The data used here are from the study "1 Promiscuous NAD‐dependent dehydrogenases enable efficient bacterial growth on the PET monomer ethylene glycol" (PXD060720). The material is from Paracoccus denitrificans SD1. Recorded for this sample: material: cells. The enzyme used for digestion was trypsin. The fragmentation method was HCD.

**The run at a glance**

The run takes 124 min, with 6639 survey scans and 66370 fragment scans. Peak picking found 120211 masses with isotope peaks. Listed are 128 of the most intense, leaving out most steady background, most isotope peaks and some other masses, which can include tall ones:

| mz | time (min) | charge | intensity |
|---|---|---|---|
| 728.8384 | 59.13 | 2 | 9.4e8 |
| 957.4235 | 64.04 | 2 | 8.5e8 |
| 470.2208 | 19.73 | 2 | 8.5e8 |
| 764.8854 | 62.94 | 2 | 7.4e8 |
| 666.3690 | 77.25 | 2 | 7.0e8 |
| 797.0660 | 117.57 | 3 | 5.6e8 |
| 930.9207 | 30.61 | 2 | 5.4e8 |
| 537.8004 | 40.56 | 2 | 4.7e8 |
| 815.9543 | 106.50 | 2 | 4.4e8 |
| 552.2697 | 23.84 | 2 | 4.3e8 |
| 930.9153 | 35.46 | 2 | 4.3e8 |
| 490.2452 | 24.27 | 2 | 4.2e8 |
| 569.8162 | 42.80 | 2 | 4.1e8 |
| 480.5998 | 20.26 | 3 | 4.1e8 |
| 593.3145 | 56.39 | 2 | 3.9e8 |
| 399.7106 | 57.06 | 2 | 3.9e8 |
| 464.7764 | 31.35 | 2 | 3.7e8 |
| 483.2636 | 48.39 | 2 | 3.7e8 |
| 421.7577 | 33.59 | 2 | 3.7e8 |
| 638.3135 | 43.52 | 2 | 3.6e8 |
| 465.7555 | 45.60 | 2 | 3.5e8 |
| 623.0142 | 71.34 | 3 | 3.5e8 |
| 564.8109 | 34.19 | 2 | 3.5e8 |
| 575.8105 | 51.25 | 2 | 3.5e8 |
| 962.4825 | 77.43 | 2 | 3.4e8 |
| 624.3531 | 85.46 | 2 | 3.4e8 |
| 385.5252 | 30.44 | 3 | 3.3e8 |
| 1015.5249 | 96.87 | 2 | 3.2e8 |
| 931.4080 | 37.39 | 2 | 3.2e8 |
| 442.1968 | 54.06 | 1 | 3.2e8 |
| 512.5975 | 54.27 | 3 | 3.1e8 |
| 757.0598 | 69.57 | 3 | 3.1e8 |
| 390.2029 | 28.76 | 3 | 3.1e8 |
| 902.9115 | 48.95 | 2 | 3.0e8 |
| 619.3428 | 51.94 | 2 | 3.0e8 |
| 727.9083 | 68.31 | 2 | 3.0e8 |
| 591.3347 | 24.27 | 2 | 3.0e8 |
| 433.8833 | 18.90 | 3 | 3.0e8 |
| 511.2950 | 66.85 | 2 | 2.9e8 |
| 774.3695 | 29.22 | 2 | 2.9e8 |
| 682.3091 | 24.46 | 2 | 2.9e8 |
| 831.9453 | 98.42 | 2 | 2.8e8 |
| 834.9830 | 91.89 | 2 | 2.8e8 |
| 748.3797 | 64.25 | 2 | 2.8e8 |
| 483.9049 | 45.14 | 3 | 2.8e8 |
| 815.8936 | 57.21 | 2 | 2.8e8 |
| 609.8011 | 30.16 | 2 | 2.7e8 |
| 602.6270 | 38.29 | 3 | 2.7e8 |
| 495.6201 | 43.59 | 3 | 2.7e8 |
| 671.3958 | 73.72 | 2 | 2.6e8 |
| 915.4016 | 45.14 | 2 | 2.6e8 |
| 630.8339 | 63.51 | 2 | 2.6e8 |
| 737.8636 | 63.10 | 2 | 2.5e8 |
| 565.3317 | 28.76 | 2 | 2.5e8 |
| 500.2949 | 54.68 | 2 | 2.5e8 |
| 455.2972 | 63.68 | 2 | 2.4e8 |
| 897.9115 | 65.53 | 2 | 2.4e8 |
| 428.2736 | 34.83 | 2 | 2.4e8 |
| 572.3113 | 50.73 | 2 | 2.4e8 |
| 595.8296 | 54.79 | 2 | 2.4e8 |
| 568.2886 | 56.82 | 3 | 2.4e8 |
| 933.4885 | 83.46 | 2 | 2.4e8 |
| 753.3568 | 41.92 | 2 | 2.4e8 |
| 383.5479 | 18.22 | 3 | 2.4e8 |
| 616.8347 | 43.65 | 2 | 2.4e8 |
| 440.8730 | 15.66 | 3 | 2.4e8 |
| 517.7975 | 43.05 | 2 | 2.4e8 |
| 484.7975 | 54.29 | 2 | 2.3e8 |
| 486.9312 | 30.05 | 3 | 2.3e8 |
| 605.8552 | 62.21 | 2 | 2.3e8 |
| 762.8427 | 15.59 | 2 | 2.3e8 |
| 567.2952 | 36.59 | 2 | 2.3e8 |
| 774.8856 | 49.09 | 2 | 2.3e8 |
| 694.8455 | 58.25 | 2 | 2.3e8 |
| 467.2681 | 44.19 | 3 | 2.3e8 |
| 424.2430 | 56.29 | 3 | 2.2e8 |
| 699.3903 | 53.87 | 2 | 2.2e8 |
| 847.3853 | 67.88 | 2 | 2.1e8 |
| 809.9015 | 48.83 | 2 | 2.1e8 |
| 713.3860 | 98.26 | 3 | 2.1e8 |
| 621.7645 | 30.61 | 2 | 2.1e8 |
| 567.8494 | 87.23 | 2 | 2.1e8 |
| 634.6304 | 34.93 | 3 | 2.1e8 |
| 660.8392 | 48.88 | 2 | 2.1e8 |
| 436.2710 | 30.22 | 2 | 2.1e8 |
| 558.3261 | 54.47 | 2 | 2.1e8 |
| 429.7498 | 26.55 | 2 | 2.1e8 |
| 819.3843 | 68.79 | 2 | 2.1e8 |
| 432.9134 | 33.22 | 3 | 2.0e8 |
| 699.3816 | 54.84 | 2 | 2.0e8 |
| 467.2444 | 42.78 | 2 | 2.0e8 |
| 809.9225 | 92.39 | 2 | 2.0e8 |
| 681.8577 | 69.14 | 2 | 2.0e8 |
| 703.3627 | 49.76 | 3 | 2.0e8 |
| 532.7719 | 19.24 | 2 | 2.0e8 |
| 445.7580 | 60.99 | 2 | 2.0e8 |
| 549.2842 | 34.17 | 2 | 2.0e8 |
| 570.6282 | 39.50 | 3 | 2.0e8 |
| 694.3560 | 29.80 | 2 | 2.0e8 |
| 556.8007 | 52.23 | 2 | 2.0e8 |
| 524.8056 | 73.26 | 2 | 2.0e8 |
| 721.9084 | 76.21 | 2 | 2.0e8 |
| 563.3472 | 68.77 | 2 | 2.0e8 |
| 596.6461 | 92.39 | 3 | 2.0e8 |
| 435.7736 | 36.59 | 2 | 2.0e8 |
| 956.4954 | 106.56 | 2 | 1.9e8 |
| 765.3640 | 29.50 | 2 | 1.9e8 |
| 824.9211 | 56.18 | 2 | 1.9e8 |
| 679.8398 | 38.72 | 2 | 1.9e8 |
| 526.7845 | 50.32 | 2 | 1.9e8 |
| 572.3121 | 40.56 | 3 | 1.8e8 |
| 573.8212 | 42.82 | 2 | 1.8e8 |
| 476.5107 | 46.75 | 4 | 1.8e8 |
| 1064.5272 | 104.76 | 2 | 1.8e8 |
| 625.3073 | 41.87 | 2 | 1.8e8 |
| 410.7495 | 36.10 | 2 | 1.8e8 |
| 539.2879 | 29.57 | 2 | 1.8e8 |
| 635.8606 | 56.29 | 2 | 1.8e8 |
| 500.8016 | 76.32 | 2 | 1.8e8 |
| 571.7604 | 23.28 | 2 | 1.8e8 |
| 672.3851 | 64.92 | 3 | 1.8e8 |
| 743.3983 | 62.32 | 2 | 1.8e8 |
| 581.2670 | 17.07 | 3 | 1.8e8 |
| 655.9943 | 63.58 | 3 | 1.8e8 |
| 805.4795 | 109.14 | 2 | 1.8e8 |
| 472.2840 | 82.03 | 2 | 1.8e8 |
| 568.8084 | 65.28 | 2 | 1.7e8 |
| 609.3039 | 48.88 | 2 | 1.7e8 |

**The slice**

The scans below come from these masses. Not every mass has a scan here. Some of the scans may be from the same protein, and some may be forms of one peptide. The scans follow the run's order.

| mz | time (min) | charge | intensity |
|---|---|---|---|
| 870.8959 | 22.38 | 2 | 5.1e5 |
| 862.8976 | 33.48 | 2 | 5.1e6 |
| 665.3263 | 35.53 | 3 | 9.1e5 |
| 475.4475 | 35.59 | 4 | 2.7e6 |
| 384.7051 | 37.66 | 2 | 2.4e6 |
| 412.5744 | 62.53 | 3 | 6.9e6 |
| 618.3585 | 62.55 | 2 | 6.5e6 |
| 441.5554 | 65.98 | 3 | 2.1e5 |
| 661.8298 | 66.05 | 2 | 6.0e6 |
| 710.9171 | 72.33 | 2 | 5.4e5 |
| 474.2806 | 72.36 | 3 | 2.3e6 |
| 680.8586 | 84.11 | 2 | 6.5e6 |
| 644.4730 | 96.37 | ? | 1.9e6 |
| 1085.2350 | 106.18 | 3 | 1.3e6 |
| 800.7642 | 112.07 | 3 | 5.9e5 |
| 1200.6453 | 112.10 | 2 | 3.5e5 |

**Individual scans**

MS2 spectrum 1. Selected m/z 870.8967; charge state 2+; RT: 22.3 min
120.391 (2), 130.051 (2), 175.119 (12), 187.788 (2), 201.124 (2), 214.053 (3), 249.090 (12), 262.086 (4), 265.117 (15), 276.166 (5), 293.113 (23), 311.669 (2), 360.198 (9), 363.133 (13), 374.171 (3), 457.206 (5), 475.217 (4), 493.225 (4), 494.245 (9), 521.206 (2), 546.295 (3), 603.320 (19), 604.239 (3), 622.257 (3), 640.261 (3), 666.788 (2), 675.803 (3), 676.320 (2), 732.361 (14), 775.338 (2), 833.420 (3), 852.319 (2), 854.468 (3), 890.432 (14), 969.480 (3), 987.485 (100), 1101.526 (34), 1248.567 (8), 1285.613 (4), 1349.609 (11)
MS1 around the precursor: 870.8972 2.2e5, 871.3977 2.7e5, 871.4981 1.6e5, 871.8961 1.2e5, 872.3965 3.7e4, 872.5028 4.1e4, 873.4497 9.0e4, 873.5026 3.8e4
Candidate sequences:
#1 EYVTM[+15.9949]NPGTEGGGGVTR [near certain]
Protein: Acyl-[acyl-carrier-protein]--UDP-N-acetylglucosamine O-acyltransferase (lpxA, A1B8X9)
Marked peaks:
- 987.49: y11
- 1101.53: y12
- 293.11: b2
- 603.32: y7
- 265.12: a2
- 890.43: y10
- 732.36: y8
- 363.13: internal TM[+15.9949]N
- 175.12: y1
- 249.09: internal TM[+15.9949]
- 1349.61: y14
- 494.25: y11^2+
- 1248.57: y13
- 276.17: y2
- 1285.61: y14-64
- 475.22: b4-18
- 493.23: b4
- 262.09: internal M[+15.9949]N
- 546.30: y6
- 374.17: b3-18
- 969.48: y11-18
- 640.26: b5
- 622.26: b5-18
- 666.79: y14-17^2+
- 201.12: internal VT

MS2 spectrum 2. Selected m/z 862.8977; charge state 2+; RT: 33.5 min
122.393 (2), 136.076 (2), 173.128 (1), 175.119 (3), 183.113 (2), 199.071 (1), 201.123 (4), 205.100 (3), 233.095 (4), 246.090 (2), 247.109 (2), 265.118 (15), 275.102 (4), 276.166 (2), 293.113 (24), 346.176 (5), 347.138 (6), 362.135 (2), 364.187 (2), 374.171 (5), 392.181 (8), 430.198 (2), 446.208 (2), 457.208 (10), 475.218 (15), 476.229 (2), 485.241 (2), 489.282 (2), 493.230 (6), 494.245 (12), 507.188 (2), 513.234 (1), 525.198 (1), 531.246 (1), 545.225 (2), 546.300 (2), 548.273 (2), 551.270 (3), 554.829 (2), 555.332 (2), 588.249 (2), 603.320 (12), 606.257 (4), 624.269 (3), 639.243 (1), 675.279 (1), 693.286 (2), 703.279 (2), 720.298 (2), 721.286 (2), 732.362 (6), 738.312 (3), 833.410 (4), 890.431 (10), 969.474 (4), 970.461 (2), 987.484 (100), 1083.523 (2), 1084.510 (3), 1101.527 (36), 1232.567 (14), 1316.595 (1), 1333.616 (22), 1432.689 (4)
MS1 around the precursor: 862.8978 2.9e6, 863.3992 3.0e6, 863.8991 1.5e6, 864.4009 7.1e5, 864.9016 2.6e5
Against scan 1, this peptide measures about 16.00 Da lighter. The peaks in common include scan 1's y2, y6, y7, y8, y10, y11, y11^2+ and y12. Shifted by that mass: scan 1's b5 to 624.27, y13 to 1232.57, y14 to 1333.62.
Candidate sequences:
#1 EYVTMNPGTEGGGGVTR [near certain]
Protein: Acyl-[acyl-carrier-protein]--UDP-N-acetylglucosamine O-acyltransferase (lpxA, A1B8X9)
Marked peaks:
- 987.48: y11
- 1101.53: y12
- 293.11: b2
- 1333.62: y14
- 475.22: b4-18
- 265.12: a2
- 1232.57: y13
- 603.32: y7
- 494.25: y11^2+
- 890.43: y10
- 392.18: b3
- 732.36: y8
- 493.23: b4
- 347.14: internal TMN
- 374.17: b3-18
- 606.26: b5-18
- 833.41: y9
- 233.10: internal TM
- 201.12: internal VT
- 969.47: y11-18
- 275.10: b2-18
- 1432.69: y15
- 551.27: y12^2+
- 175.12: y1
- 1084.51: y12-17
- 624.27: b5
- 738.31: b6
- 205.10: internal TM-28
- 546.30: y6
- 970.46: y11-17
- 485.24: y11-18^2+
- 364.19: a3
- 246.09: internal MN
- 446.21: internal VTMN
- 721.29: b6-17
- 136.08: Imm-Y
- 276.17: y2
- 1083.52: y12-18
- 720.30: b6-18
- 183.11: internal VT-18
- 489.28: y5
- 1316.60: y14-17
- 173.13: internal VT-28

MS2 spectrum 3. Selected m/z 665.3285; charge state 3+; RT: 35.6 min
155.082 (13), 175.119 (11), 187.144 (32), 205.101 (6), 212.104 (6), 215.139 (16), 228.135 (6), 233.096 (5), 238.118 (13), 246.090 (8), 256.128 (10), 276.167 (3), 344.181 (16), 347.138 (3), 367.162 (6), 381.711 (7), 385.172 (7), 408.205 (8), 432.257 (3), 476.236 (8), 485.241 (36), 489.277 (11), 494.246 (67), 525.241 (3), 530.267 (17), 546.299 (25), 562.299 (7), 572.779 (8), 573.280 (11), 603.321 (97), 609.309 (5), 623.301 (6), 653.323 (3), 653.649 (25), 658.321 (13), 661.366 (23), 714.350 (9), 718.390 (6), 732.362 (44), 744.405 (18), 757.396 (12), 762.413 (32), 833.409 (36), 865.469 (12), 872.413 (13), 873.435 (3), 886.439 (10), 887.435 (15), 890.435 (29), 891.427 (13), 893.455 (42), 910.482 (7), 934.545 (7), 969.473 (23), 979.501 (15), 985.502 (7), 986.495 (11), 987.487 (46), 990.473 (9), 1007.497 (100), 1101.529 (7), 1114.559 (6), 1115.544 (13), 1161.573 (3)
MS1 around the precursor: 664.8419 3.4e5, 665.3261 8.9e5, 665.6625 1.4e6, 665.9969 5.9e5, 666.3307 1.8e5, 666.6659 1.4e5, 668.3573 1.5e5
Against scan 2, this peptide measures about 269.18 Da heavier. The peaks in common include scan 2's y6, y7, y8, y9, y10, y11, y11^2+ and y12. Shifted by that mass: that scan's b2 to 562.30 (b4 here), b3 to 661.37 (b5 here), b4 to 762.41 (b6 here), b5 to 893.46 (b7 here), b6 to 1007.50 (b8 here).
Candidate sequences:
#1 IREYVTMNPGTEGGGGVTR [near certain]
Protein: Acyl-[acyl-carrier-protein]--UDP-N-acetylglucosamine O-acyltransferase (lpxA, A1B8X9)
Marked peaks:
- 1007.50: b8
- 603.32: y7
- 494.25: y11^2+
- 987.49: y11
- 732.36: y8
- 893.46: b7
- 485.24: y11-18^2+
- 833.41: y9
- 762.41: b6
- 890.44: y10
- 546.30: y6
- 661.37: b5
- 969.47: y11-18
- 744.41: b6-18
- 979.50: a8
- 238.12: internal PGT-18
- 155.08: internal PG
- 175.12: y1
- 573.28: b10-17^2+ iso1
- 489.28: y5
- 256.13: internal PGT
- 990.47: b8-17
- 714.35: y8-18
- 408.21: y9-18^2+
- 572.78: b10-17^2+
- 246.09: internal MN
- 562.30: b4
- 385.17: internal PGTE
- 1101.53: y12
- 381.71: b6^2+
- 212.10: internal NP
- 623.30: b11-17^2+
- 205.10: internal TM-28
- 233.10: internal TM
- 432.26: y4
- 347.14: internal TMN
- 1161.57: b10
- 276.17: y2
Apparently also in the isolation window: TLEVEVQGPGSGR [z=2] - b2 215.14, b3 344.18, y6 530.27, y8 757.40, y9 886.44, y10 985.50

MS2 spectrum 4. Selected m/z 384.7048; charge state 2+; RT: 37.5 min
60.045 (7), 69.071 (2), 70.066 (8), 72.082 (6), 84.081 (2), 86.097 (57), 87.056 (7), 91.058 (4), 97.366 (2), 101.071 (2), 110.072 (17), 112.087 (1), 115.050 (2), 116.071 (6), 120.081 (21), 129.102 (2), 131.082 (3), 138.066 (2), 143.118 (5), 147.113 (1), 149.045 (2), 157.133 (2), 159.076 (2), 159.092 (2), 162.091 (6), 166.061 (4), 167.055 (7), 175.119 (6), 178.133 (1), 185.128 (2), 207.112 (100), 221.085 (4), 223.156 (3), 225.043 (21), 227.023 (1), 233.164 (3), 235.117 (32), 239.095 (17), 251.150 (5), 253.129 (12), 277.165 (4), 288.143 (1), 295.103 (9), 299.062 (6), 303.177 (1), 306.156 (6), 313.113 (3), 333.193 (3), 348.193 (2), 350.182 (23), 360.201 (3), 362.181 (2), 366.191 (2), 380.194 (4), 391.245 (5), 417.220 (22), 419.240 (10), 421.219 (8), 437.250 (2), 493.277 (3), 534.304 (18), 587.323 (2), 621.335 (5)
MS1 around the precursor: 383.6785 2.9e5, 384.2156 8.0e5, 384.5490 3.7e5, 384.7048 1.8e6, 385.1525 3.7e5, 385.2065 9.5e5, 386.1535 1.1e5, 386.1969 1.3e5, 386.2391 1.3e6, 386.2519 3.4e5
Candidate sequences:
#1 SFLAPHP [near certain]
Protein: Acyl-[acyl-carrier-protein]--UDP-N-acetylglucosamine O-acyltransferase (lpxA, A1B8X9)
Marked peaks:
- 207.11: a2
- 86.10: Imm-L/I
- 235.12: y2-18
- 350.18: y3
- 120.08: Imm-F
- 534.30: y5
- 110.07: Imm-H
- 253.13: y2
- 419.24: internal LAPH
- 421.22: y4
- 70.07: Imm-P
- 60.05: a1
- 306.16: internal APH
- 116.07: y1
- 157.13: internal LA-28
- 348.19: b3
- 185.13: internal LA

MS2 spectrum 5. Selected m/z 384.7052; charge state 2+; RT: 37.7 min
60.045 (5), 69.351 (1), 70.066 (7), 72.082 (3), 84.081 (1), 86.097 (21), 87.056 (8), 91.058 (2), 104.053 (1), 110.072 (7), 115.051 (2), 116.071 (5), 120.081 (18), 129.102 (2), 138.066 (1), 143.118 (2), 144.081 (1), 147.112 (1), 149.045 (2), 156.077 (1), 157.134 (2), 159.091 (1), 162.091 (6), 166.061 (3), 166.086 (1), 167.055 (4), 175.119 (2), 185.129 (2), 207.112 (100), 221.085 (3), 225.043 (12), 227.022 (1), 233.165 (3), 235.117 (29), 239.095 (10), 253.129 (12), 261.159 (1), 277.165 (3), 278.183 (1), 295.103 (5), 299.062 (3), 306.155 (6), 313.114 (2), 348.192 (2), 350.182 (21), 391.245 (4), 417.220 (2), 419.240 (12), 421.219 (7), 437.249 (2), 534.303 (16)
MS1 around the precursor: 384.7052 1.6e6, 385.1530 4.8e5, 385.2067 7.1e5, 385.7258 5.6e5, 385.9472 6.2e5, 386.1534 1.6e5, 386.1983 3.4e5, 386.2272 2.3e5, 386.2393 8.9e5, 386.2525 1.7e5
Same precursor as scan 4 and at about the same time. The peaks in common include that scan's b3, y1, y2, y3, y4 and y5.
Candidate sequences:
#1 SFLAPHP [near certain]
Protein: Acyl-[acyl-carrier-protein]--UDP-N-acetylglucosamine O-acyltransferase (lpxA, A1B8X9)
Marked peaks:
- 207.11: a2
- 235.12: y2-18
- 350.18: y3
- 86.10: Imm-L/I
- 120.08: Imm-F
- 534.30: y5
- 253.13: y2
- 419.24: internal LAPH
- 110.07: Imm-H
- 70.07: Imm-P
- 421.22: y4
- 306.16: internal APH
- 60.05: a1
- 116.07: y1
- 233.17: internal FL-28
- 157.13: internal LA-28
- 185.13: internal LA
- 348.19: b3
- 261.16: internal FL

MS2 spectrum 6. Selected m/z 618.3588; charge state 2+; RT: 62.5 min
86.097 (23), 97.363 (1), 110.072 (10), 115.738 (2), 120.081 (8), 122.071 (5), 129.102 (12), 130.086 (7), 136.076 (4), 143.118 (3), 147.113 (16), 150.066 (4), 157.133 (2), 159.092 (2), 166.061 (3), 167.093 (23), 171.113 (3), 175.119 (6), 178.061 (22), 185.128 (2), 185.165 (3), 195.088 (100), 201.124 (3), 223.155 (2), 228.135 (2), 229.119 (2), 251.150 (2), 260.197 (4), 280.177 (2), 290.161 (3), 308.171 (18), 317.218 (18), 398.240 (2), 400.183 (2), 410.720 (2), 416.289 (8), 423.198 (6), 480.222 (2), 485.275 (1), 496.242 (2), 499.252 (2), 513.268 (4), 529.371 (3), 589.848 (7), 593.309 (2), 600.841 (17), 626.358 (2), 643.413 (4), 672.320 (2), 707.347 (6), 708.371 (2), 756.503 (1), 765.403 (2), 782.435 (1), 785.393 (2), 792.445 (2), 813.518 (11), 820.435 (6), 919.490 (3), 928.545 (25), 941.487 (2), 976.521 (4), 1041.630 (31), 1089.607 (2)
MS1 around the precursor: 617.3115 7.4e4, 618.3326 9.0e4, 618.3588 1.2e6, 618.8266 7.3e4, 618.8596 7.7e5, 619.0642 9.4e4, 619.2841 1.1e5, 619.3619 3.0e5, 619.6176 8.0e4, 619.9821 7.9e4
Candidate sequences:
#1 GHLDGLNLVGLK [near certain]
Protein: Acyl-[acyl-carrier-protein]--UDP-N-acetylglucosamine O-acyltransferase (lpxA, A1B8X9)
Marked peaks:
- 195.09: b2
- 1041.63: y10
- 928.55: y9
- 86.10: Imm-L/I
- 167.09: a2
- 317.22: y3
- 308.17: b3
- 147.11: y1
- 129.10: y1-18
- 813.52: y8
- 110.07: Imm-H
- 416.29: y4
- 589.85: y11^2+
- 130.09: y1-17
- 707.35: b7
- 820.44: b8
- 423.20: b4
- 260.20: y2
- 643.41: y6
- 976.52: b10
- 201.12: internal LD-28
- 143.12: internal GL-28
- 290.16: b3-18
- 171.11: internal GL
- 529.37: y5
- 593.31: b6
- 228.14: internal LN
- 251.15: internal HL
- 398.24: internal GLNL
- 400.18: internal DGLN
- 223.16: internal HL-28
- 410.72: b8^2+
- 1089.61: b11
- 229.12: internal LD
- 480.22: b5
- 280.18: a3
- 756.50: y7

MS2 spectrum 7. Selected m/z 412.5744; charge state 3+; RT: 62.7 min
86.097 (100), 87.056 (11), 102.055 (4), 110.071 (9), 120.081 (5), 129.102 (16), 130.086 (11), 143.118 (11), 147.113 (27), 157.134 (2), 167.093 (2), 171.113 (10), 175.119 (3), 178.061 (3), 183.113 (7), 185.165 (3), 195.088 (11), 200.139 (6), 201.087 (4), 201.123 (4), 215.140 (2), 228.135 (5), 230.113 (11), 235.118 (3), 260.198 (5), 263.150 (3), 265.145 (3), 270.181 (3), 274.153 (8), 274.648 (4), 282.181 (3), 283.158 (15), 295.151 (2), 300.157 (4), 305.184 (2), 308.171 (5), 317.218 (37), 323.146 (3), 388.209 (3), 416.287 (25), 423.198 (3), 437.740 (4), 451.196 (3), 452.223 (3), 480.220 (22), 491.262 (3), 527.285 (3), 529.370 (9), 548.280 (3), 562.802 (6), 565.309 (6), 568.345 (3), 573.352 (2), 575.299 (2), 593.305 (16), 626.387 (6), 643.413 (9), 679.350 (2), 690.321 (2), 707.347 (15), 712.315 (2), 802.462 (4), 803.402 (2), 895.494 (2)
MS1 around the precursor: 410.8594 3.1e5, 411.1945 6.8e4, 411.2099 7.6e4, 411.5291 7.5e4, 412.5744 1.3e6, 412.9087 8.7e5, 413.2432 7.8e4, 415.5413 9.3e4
Same neutral mass as scan 6, at another charge and at about the same time. Recurring here: scan 6's b6, b7, y1, y2, y3, y4, y5 and y6.
Candidate sequences:
#1 GHLDGLNLVGLK [near certain]
Protein: Acyl-[acyl-carrier-protein]--UDP-N-acetylglucosamine O-acyltransferase (lpxA, A1B8X9)
Marked peaks:
- 86.10: Imm-L/I
- 317.22: y3
- 147.11: y1
- 416.29: y4
- 480.22: b5
- 129.10: y1-18
- 593.31: b6
- 707.35: b7
- 87.06: Imm-N
- 130.09: y1-17
- 143.12: internal GL-28
- 195.09: b2
- 171.11: internal GL
- 529.37: y5
- 110.07: Imm-H
- 643.41: y6
- 565.31: a6
- 626.39: y6-17
- 200.14: internal LN-28
- 308.17: b3
- 228.14: internal LN
- 260.20: y2
- 270.18: internal LVG
- 423.20: b4
- 452.22: a5
- 167.09: a2
- 679.35: a7
- 803.40: b8-17
- 690.32: b7-17
- 575.30: b6-18

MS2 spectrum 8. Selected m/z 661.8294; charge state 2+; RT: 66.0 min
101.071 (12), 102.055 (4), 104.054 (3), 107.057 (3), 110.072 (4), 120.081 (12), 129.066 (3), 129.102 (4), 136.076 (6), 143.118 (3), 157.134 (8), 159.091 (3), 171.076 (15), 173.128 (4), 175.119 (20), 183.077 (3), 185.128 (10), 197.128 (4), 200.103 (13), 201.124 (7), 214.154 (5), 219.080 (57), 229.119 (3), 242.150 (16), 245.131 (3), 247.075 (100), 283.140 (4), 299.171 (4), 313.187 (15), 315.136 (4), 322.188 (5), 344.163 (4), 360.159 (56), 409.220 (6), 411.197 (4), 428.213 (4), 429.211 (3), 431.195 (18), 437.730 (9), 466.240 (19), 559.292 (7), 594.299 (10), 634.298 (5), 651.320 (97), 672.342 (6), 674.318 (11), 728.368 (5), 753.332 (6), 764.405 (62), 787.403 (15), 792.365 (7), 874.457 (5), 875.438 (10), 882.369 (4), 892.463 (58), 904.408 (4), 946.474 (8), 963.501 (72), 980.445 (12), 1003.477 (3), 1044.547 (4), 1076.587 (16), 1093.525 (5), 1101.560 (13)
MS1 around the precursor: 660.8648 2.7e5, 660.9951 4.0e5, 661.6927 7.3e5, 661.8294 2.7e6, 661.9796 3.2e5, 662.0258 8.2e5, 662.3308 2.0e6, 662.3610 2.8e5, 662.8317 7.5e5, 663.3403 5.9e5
Candidate sequences:
#1 DMLAQLGQGSFR [near certain]
Protein: Acyl-[acyl-carrier-protein]--UDP-N-acetylglucosamine O-acyltransferase (lpxA, A1B8X9)
Marked peaks:
- 247.08: b2
- 651.32: y6
- 963.50: y9
- 764.41: y7
- 892.46: y8
- 219.08: a2
- 360.16: b3
- 175.12: y1
- 466.24: y4
- 431.20: b4
- 1076.59: y10
- 313.19: internal LAQ
- 200.10: internal AQ
- 120.08: Imm-F
- 101.07: Imm-Q
- 185.13: internal LA
- 875.44: y8-17
- 594.30: y5
- 437.73: y8-18^2+
- 157.13: internal LA-28
- 946.47: y9-17
- 409.22: y3
- 672.34: b6
- 634.30: y6-17
- 322.19: y2
- 874.46: y8-18
- 299.17: internal QLG
- 245.13: internal ML
- 104.05: Imm-M
Apparently also in the isolation window: GAIIGATAGAVGGSILDQQQR [z=3] - b2 129.07, b3 242.15, y4 559.29, y5 674.32, y6 787.40, y9 1044.55, y10 1101.56

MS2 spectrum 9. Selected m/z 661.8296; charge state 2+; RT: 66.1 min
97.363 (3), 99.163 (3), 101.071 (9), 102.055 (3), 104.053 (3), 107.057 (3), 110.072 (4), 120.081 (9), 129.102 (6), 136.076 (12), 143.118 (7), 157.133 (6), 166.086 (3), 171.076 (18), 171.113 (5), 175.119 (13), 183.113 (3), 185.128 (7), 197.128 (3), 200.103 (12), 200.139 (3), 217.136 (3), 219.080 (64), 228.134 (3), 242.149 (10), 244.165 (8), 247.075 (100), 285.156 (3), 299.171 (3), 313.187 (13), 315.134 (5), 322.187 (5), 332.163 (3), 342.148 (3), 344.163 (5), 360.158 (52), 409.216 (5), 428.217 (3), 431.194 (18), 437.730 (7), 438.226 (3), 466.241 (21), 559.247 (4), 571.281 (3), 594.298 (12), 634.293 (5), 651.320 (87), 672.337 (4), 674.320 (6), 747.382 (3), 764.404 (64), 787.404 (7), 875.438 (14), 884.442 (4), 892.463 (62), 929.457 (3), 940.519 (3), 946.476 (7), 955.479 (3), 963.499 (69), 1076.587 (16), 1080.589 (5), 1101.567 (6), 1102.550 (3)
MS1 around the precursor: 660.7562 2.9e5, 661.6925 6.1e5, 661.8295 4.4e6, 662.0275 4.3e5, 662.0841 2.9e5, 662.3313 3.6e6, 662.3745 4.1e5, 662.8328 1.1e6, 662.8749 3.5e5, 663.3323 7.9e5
The same precursor as scan 8 and at about the same time. Shared peaks include that scan's y3, y4, y5, y6, y7, y8, y9 and y10.
Candidate sequences:
#1 DMLAQLGQGSFR [near certain]
Protein: Acyl-[acyl-carrier-protein]--UDP-N-acetylglucosamine O-acyltransferase (lpxA, A1B8X9)
Marked peaks:
- 247.08: b2
- 651.32: y6
- 963.50: y9
- 219.08: a2
- 764.40: y7
- 892.46: y8
- 360.16: b3
- 466.24: y4
- 431.19: b4
- 1076.59: y10
- 875.44: y8-17
- 175.12: y1
- 313.19: internal LAQ
- 594.30: y5
- 200.10: internal AQ
- 120.08: Imm-F
- 101.07: Imm-Q
- 437.73: y8-18^2+
- 143.12: internal LG-28
- 946.48: y9-17
- 185.13: internal LA
- 157.13: internal LA-28
- 322.19: y2
- 634.29: y6-17
- 409.22: y3
- 171.11: internal LG
- 672.34: b6
- 104.05: Imm-M
- 438.23: y8-17^2+
- 299.17: internal QLG
- 332.16: a3
- 342.15: b3-18
- 747.38: y7-17
Apparently also in the isolation window: GAIIGATAGAVGGSILDQQQR [z=3] - b3 242.15, y5 674.32, y6 787.40, y10 1101.57

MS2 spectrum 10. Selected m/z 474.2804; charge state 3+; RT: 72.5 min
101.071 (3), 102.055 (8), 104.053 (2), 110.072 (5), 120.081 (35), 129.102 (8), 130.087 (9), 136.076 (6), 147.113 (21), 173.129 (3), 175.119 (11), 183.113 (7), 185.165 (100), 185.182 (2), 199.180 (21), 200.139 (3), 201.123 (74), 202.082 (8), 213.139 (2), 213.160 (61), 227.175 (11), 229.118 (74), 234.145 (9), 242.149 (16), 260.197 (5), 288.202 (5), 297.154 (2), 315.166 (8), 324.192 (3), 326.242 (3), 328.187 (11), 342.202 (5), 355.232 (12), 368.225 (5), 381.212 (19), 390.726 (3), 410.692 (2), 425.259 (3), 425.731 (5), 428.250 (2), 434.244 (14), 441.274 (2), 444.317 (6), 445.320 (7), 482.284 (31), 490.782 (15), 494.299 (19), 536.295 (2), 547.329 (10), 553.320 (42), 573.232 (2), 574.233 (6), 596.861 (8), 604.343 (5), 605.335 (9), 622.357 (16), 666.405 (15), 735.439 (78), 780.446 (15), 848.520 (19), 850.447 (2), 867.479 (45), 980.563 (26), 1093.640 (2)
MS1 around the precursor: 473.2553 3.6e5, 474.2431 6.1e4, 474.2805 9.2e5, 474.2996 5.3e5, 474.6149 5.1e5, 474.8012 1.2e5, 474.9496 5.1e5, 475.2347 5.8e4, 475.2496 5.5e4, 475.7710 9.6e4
Candidate sequences:
#1 VEVLLSNLAGHLR [near certain]
Protein: Mur ligase, middle domain protein (Pden_2407, A1B4Q1)
Marked peaks:
- 185.17: internal VL-28
- 229.12: b2
- 201.12: a2
- 213.16: internal VL
- 867.48: y8
- 553.32: y5
- 482.28: y4
- 980.56: y9
- 199.18: internal LL-28
- 242.15: internal LAG
- 490.78: y9^2+
- 780.45: y7
- 666.41: y6
- 434.24: y8^2+
- 175.12: y1
- 328.19: b3
- 227.18: internal LL
- 547.33: y10^2+
- 315.17: internal LSN
- 102.06: Imm-E
- 202.08: internal SN
- 596.86: y11^2+
- 425.73: y8-17^2+
- 288.20: y2
- 110.07: Imm-H
- 342.20: internal EVL
- 326.24: internal VLL
- 390.73: y7^2+
- 324.19: internal EVL-18
- 425.26: y3
- 1093.64: y10
- 850.45: y8-17
- 297.15: internal LSN-18
- 428.25: internal LLSN
- 536.30: y5-17
- 441.27: b4

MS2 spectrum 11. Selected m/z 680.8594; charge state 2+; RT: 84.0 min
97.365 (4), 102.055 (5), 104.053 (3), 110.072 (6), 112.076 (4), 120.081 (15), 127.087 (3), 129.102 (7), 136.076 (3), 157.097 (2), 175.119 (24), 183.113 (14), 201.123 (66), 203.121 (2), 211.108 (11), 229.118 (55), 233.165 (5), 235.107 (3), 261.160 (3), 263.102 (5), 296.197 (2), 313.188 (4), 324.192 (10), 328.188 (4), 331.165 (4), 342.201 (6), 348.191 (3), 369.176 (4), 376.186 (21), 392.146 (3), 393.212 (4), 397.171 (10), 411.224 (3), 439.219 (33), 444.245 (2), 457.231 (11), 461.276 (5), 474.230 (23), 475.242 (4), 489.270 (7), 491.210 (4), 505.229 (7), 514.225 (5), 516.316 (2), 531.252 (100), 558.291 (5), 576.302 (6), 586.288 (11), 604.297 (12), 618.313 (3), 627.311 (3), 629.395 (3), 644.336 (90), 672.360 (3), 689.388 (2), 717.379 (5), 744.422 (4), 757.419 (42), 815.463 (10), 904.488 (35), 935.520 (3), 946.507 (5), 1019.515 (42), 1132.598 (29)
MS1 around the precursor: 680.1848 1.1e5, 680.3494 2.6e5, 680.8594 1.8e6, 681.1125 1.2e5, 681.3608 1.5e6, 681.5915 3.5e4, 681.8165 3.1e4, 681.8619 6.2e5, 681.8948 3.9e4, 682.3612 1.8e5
Candidate sequences:
#1 EVLDFILGPSDR [near certain]
Protein: Acyl-[acyl-carrier-protein]--UDP-N-acetylglucosamine O-acyltransferase (lpxA, A1B8X9)
Marked peaks:
- 531.25: y5
- 644.34: y6
- 201.12: a2
- 229.12: b2
- 757.42: y7
- 1019.52: y9
- 904.49: y8
- 439.22: b4-18
- 1132.60: y10
- 175.12: y1
- 474.23: y4
- 376.19: internal LDF
- 120.08: Imm-F
- 604.30: b5
- 211.11: b2-18
- 457.23: b4
- 586.29: b5-18
- 324.19: b3-18
- 489.27: internal LDFI
- 576.30: a5
- 342.20: b3
- 717.38: b6
- 514.23: y5-17
- 102.06: a1
- 558.29: y10-17^2+
- 233.17: internal FI-28
- 263.10: internal DF
- 328.19: internal VLD
- 627.31: y6-17
- 261.16: internal FI
- 235.11: internal DF-28
- 689.39: a6

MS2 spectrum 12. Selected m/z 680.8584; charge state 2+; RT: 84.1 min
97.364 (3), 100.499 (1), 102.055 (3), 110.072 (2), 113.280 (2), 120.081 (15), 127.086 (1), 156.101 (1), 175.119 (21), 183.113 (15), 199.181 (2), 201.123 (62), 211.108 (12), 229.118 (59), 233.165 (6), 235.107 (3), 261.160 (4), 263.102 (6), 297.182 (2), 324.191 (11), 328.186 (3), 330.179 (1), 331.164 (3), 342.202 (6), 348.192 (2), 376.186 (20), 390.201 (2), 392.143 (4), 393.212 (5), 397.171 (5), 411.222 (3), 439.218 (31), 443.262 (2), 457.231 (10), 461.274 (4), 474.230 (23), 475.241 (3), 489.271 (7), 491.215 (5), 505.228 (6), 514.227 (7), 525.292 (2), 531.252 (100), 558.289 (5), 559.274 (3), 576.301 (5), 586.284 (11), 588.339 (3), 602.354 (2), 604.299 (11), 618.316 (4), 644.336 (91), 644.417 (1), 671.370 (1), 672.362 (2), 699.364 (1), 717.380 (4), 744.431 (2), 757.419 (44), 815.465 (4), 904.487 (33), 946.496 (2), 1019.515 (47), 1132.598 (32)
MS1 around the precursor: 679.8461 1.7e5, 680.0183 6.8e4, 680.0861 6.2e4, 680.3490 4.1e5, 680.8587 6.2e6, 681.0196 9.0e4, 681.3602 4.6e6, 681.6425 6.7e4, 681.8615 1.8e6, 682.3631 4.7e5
Same precursor as scan 11 and at about the same time. The peaks in common include scan 11's y1, y4, y5, y6, y7, y8, y9 and y10.
Candidate sequences:
#1 EVLDFILGPSDR [near certain]
Protein: Acyl-[acyl-carrier-protein]--UDP-N-acetylglucosamine O-acyltransferase (lpxA, A1B8X9)
Marked peaks:
- 531.25: y5
- 644.34: y6
- 201.12: a2
- 229.12: b2
- 1019.52: y9
- 757.42: y7
- 904.49: y8
- 1132.60: y10
- 439.22: b4-18
- 474.23: y4
- 175.12: y1
- 376.19: internal LDF
- 120.08: Imm-F
- 211.11: b2-18
- 324.19: b3-18
- 586.28: b5-18
- 604.30: b5
- 457.23: b4
- 489.27: internal LDFI
- 514.23: y5-17
- 342.20: b3
- 233.17: internal FI-28
- 263.10: internal DF
- 576.30: a5
- 558.29: y10-17^2+
- 261.16: internal FI
- 717.38: b6
- 102.06: a1
- 328.19: internal VLD
- 235.11: internal DF-28
- 699.36: b6-18

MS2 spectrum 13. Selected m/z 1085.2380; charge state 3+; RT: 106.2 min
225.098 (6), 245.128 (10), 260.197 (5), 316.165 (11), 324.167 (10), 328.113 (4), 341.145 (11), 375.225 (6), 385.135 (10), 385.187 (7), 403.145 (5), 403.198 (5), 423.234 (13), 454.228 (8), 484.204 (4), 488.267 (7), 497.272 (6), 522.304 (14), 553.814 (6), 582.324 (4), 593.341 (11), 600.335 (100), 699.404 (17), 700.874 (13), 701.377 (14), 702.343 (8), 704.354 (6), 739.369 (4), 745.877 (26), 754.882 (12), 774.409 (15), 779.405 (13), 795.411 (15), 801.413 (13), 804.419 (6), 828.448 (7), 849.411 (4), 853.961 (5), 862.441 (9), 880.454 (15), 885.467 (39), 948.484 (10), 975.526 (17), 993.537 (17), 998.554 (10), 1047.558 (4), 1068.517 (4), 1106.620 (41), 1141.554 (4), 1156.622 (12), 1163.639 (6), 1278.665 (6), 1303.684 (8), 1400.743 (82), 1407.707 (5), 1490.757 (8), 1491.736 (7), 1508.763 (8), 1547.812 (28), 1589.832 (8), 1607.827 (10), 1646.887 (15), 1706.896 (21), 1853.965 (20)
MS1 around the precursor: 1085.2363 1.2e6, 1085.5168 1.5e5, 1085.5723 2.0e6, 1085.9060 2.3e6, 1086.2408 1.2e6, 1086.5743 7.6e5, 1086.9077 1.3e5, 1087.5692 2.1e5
Candidate sequences:
#1 SHVVVAGETLIGDETVVFPFASLGEVPQDLK [near certain]
Protein: Acyl-[acyl-carrier-protein]--UDP-N-acetylglucosamine O-acyltransferase (lpxA, A1B8X9)
Marked peaks:
- 600.34: y5
- 1400.74: y13
- 1106.62: b11
- 885.47: y8
- 1547.81: y14
- 745.88: b15-18^2+
- 1706.90: b17
- 1853.97: b18
- 993.54: b10
- 699.40: y6
- 975.53: b10-18
- 774.41: y14^2+
- 1646.89: y15
- 795.41: b16-18^2+
- 880.45: b9
- 701.38: y13^2+ iso1
- 522.30: b5
- 700.87: y13^2+
- 423.23: b4
- 779.41: b8
- 1156.62: y11
- 754.88: b15^2+
- 316.17: internal PFA
- 593.34: b6
- 341.15: internal PQD
- 998.55: y9
- 245.13: internal FP
- 324.17: b3
- 1607.83: b16
- 862.44: b9-18
- 1490.76: b15-18
- 1303.68: y12
- 454.23: internal EVPQ
- 1508.76: b15
- 1589.83: b16-18
- 488.27: b10-18^2+
- 828.45: y7
- 225.10: b2
- 804.42: b16^2+
- 1278.67: b13
- 375.23: y3
- 497.27: b10^2+
- 553.81: b11^2+
- 1163.64: b12
- 704.35: b14^2+
- 260.20: y2
- 1407.71: b14
- 403.20: internal PFAS
- 403.15: internal GDET
- 582.32: b12^2+

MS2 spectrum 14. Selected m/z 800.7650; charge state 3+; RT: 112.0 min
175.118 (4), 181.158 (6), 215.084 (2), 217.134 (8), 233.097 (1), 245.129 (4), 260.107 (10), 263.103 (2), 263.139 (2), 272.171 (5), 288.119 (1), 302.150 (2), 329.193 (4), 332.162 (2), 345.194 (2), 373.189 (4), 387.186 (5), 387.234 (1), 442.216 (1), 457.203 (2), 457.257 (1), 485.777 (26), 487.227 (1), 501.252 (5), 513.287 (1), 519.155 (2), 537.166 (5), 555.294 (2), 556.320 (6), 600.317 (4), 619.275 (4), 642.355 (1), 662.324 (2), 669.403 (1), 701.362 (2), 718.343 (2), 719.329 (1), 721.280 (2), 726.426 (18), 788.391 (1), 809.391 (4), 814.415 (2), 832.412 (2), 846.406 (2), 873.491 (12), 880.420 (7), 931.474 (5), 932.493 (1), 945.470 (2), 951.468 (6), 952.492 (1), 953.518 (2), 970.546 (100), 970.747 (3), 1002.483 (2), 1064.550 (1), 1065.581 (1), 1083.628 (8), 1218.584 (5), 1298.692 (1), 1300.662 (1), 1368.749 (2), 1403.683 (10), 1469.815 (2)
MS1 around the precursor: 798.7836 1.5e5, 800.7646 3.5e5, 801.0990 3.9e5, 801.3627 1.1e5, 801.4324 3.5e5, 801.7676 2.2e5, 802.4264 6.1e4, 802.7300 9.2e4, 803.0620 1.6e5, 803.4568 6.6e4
Candidate sequences:
#1 GAMIGAVTMVTADVIPFGLVQGPR [near certain]
Protein: Acyl-[acyl-carrier-protein]--UDP-N-acetylglucosamine O-acyltransferase (lpxA, A1B8X9)
Marked peaks:
- 970.55: y9
- 485.78: y9^2+
- 726.43: y7
- 873.49: y8
- 260.11: b3
- 217.13: internal PF-28
- 1083.63: y10
- 556.32: y5
- 1218.58: b13
- 931.47: b10
- 272.17: y2
- 501.25: b6
- 387.19: internal VTAD
- 373.19: b4
- 600.32: b7
- 329.19: y3
- 245.13: internal PF
- 175.12: y1
- 215.08: internal TM-18
- 701.36: b8
- 1469.82: y14
- 345.19: a4
- 832.41: b9
- 953.52: y9-17
- 302.15: internal PFG
- 332.16: internal VTM
- 1368.75: y13
- 457.26: y4
- 669.40: y6
- 288.12: internal TAD
- 233.10: internal TM

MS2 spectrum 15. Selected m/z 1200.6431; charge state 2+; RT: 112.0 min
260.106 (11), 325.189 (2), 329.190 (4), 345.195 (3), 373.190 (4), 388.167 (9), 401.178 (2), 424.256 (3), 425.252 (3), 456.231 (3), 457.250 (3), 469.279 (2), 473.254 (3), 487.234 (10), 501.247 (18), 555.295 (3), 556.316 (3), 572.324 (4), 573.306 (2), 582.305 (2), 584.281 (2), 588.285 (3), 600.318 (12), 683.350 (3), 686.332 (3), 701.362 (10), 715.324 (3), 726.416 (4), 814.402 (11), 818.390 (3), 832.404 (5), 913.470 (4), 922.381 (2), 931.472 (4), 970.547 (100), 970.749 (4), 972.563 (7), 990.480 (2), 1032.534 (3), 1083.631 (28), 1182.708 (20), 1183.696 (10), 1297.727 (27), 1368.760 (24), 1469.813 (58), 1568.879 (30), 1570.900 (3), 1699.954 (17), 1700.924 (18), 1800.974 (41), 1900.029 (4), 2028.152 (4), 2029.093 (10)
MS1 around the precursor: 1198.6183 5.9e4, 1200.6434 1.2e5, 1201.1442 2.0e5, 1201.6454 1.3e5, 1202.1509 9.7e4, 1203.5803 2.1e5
The same neutral mass as scan 14, at another charge and at about the same time. Recurring here: scan 14's y3, y4, y5, y7, y9, y10, y13 and y14.
Candidate sequences:
#1 GAMIGAVTMVTADVIPFGLVQGPR [near certain]
Protein: Acyl-[acyl-carrier-protein]--UDP-N-acetylglucosamine O-acyltransferase (lpxA, A1B8X9)
Marked peaks:
- 970.55: y9
- 1469.81: y14
- 1800.97: y17
- 1568.88: y15
- 1083.63: y10
- 1297.73: y12
- 1368.76: y13
- 1182.71: y11
- 501.25: b6
- 600.32: b7
- 814.40: b9-18
- 260.11: b3
- 701.36: b8
- 832.40: b9
- 329.19: y3
- 1900.03: y18
- 913.47: b10-18
- 931.47: b10
- 726.42: y7
- 373.19: b4
- 572.32: a7
- 683.35: b8-18
- 1032.53: b11
- 556.32: y5
- 457.25: y4
- 473.25: a6
- 345.20: a4
- 582.31: b7-18

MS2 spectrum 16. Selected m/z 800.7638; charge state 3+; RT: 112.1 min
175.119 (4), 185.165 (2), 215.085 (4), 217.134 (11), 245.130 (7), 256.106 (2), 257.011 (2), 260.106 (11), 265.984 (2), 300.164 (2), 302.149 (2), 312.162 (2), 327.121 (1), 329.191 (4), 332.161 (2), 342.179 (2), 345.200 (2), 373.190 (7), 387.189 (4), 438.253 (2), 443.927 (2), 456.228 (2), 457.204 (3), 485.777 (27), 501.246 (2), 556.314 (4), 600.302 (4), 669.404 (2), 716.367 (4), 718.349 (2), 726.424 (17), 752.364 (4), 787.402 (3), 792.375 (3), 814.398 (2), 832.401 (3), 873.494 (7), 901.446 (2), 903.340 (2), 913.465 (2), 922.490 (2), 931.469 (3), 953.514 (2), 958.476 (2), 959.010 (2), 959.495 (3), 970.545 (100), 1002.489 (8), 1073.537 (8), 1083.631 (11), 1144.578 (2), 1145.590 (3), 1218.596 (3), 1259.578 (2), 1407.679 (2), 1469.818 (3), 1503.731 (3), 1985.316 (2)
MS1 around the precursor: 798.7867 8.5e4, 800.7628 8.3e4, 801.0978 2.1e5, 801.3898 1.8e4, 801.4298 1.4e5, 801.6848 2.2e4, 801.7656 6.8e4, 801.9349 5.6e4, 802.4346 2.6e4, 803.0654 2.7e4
The same neutral mass as scan 15, at another charge and at about the same time. Recurring here: that scan's b9, b10, y3, y5, y7, y9, y10 and y14.
Candidate sequences:
#1 GAMIGAVTMVTADVIPFGLVQGPR [near certain]
Protein: Acyl-[acyl-carrier-protein]--UDP-N-acetylglucosamine O-acyltransferase (lpxA, A1B8X9)
Marked peaks:
- 970.55: y9
- 485.78: y9^2+
- 726.42: y7
- 1083.63: y10
- 260.11: b3
- 873.49: y8
- 245.13: internal MI
- 373.19: b4
- 387.19: internal VTAD
- 556.31: y5
- 329.19: y3
- 175.12: y1
- 1218.60: b13
- 832.40: b9
- 1469.82: y14
- 931.47: b10
- 814.40: b9-18
- 669.40: y6
- 913.47: b10-18
- 953.51: y9-17
- 312.16: y3-17
- 332.16: internal VTM
- 501.25: b6
- 302.15: internal PFG

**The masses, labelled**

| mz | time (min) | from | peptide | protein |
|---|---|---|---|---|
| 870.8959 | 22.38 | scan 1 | EYVTM[+15.9949]NPGTEGGGGVTR | lpxA |
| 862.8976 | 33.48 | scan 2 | EYVTMNPGTEGGGGVTR | lpxA |
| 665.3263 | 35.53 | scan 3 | IREYVTMNPGTEGGGGVTR | lpxA |
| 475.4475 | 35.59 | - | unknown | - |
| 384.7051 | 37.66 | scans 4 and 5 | SFLAPHP | lpxA |
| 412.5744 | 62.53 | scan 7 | GHLDGLNLVGLK | lpxA |
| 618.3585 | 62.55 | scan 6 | GHLDGLNLVGLK | lpxA |
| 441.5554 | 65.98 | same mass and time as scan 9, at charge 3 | DMLAQLGQGSFR | lpxA |
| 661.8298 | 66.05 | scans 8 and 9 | DMLAQLGQGSFR | lpxA |
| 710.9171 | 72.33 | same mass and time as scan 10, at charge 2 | VEVLLSNLAGHLR | Mur ligase, middle domain protein (A1B4Q1) |
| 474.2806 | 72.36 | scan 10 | VEVLLSNLAGHLR | Mur ligase, middle domain protein (A1B4Q1) |
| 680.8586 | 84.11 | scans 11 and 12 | EVLDFILGPSDR | lpxA |
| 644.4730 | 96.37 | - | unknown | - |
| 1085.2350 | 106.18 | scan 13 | SHVVVAGETLIGDETVVFPFASLGEVPQDLK | lpxA |
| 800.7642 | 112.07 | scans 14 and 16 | GAMIGAVTMVTADVIPFGLVQGPR | lpxA |
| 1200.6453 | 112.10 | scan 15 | GAMIGAVTMVTADVIPFGLVQGPR | lpxA |

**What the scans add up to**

- Scans 1, 2, 3, 4, 5, 6, 7, 8, 9, 11, 12, 13, 14, 15 and 16: 8 peptides of Acyl-[acyl-carrier-protein]--UDP-N-acetylglucosamine O-acyltransferase (lpxA, A1B8X9). These scans cover residues 44-74, 90-108, 166-201, 215-226 and 243-261 of its 261 residues.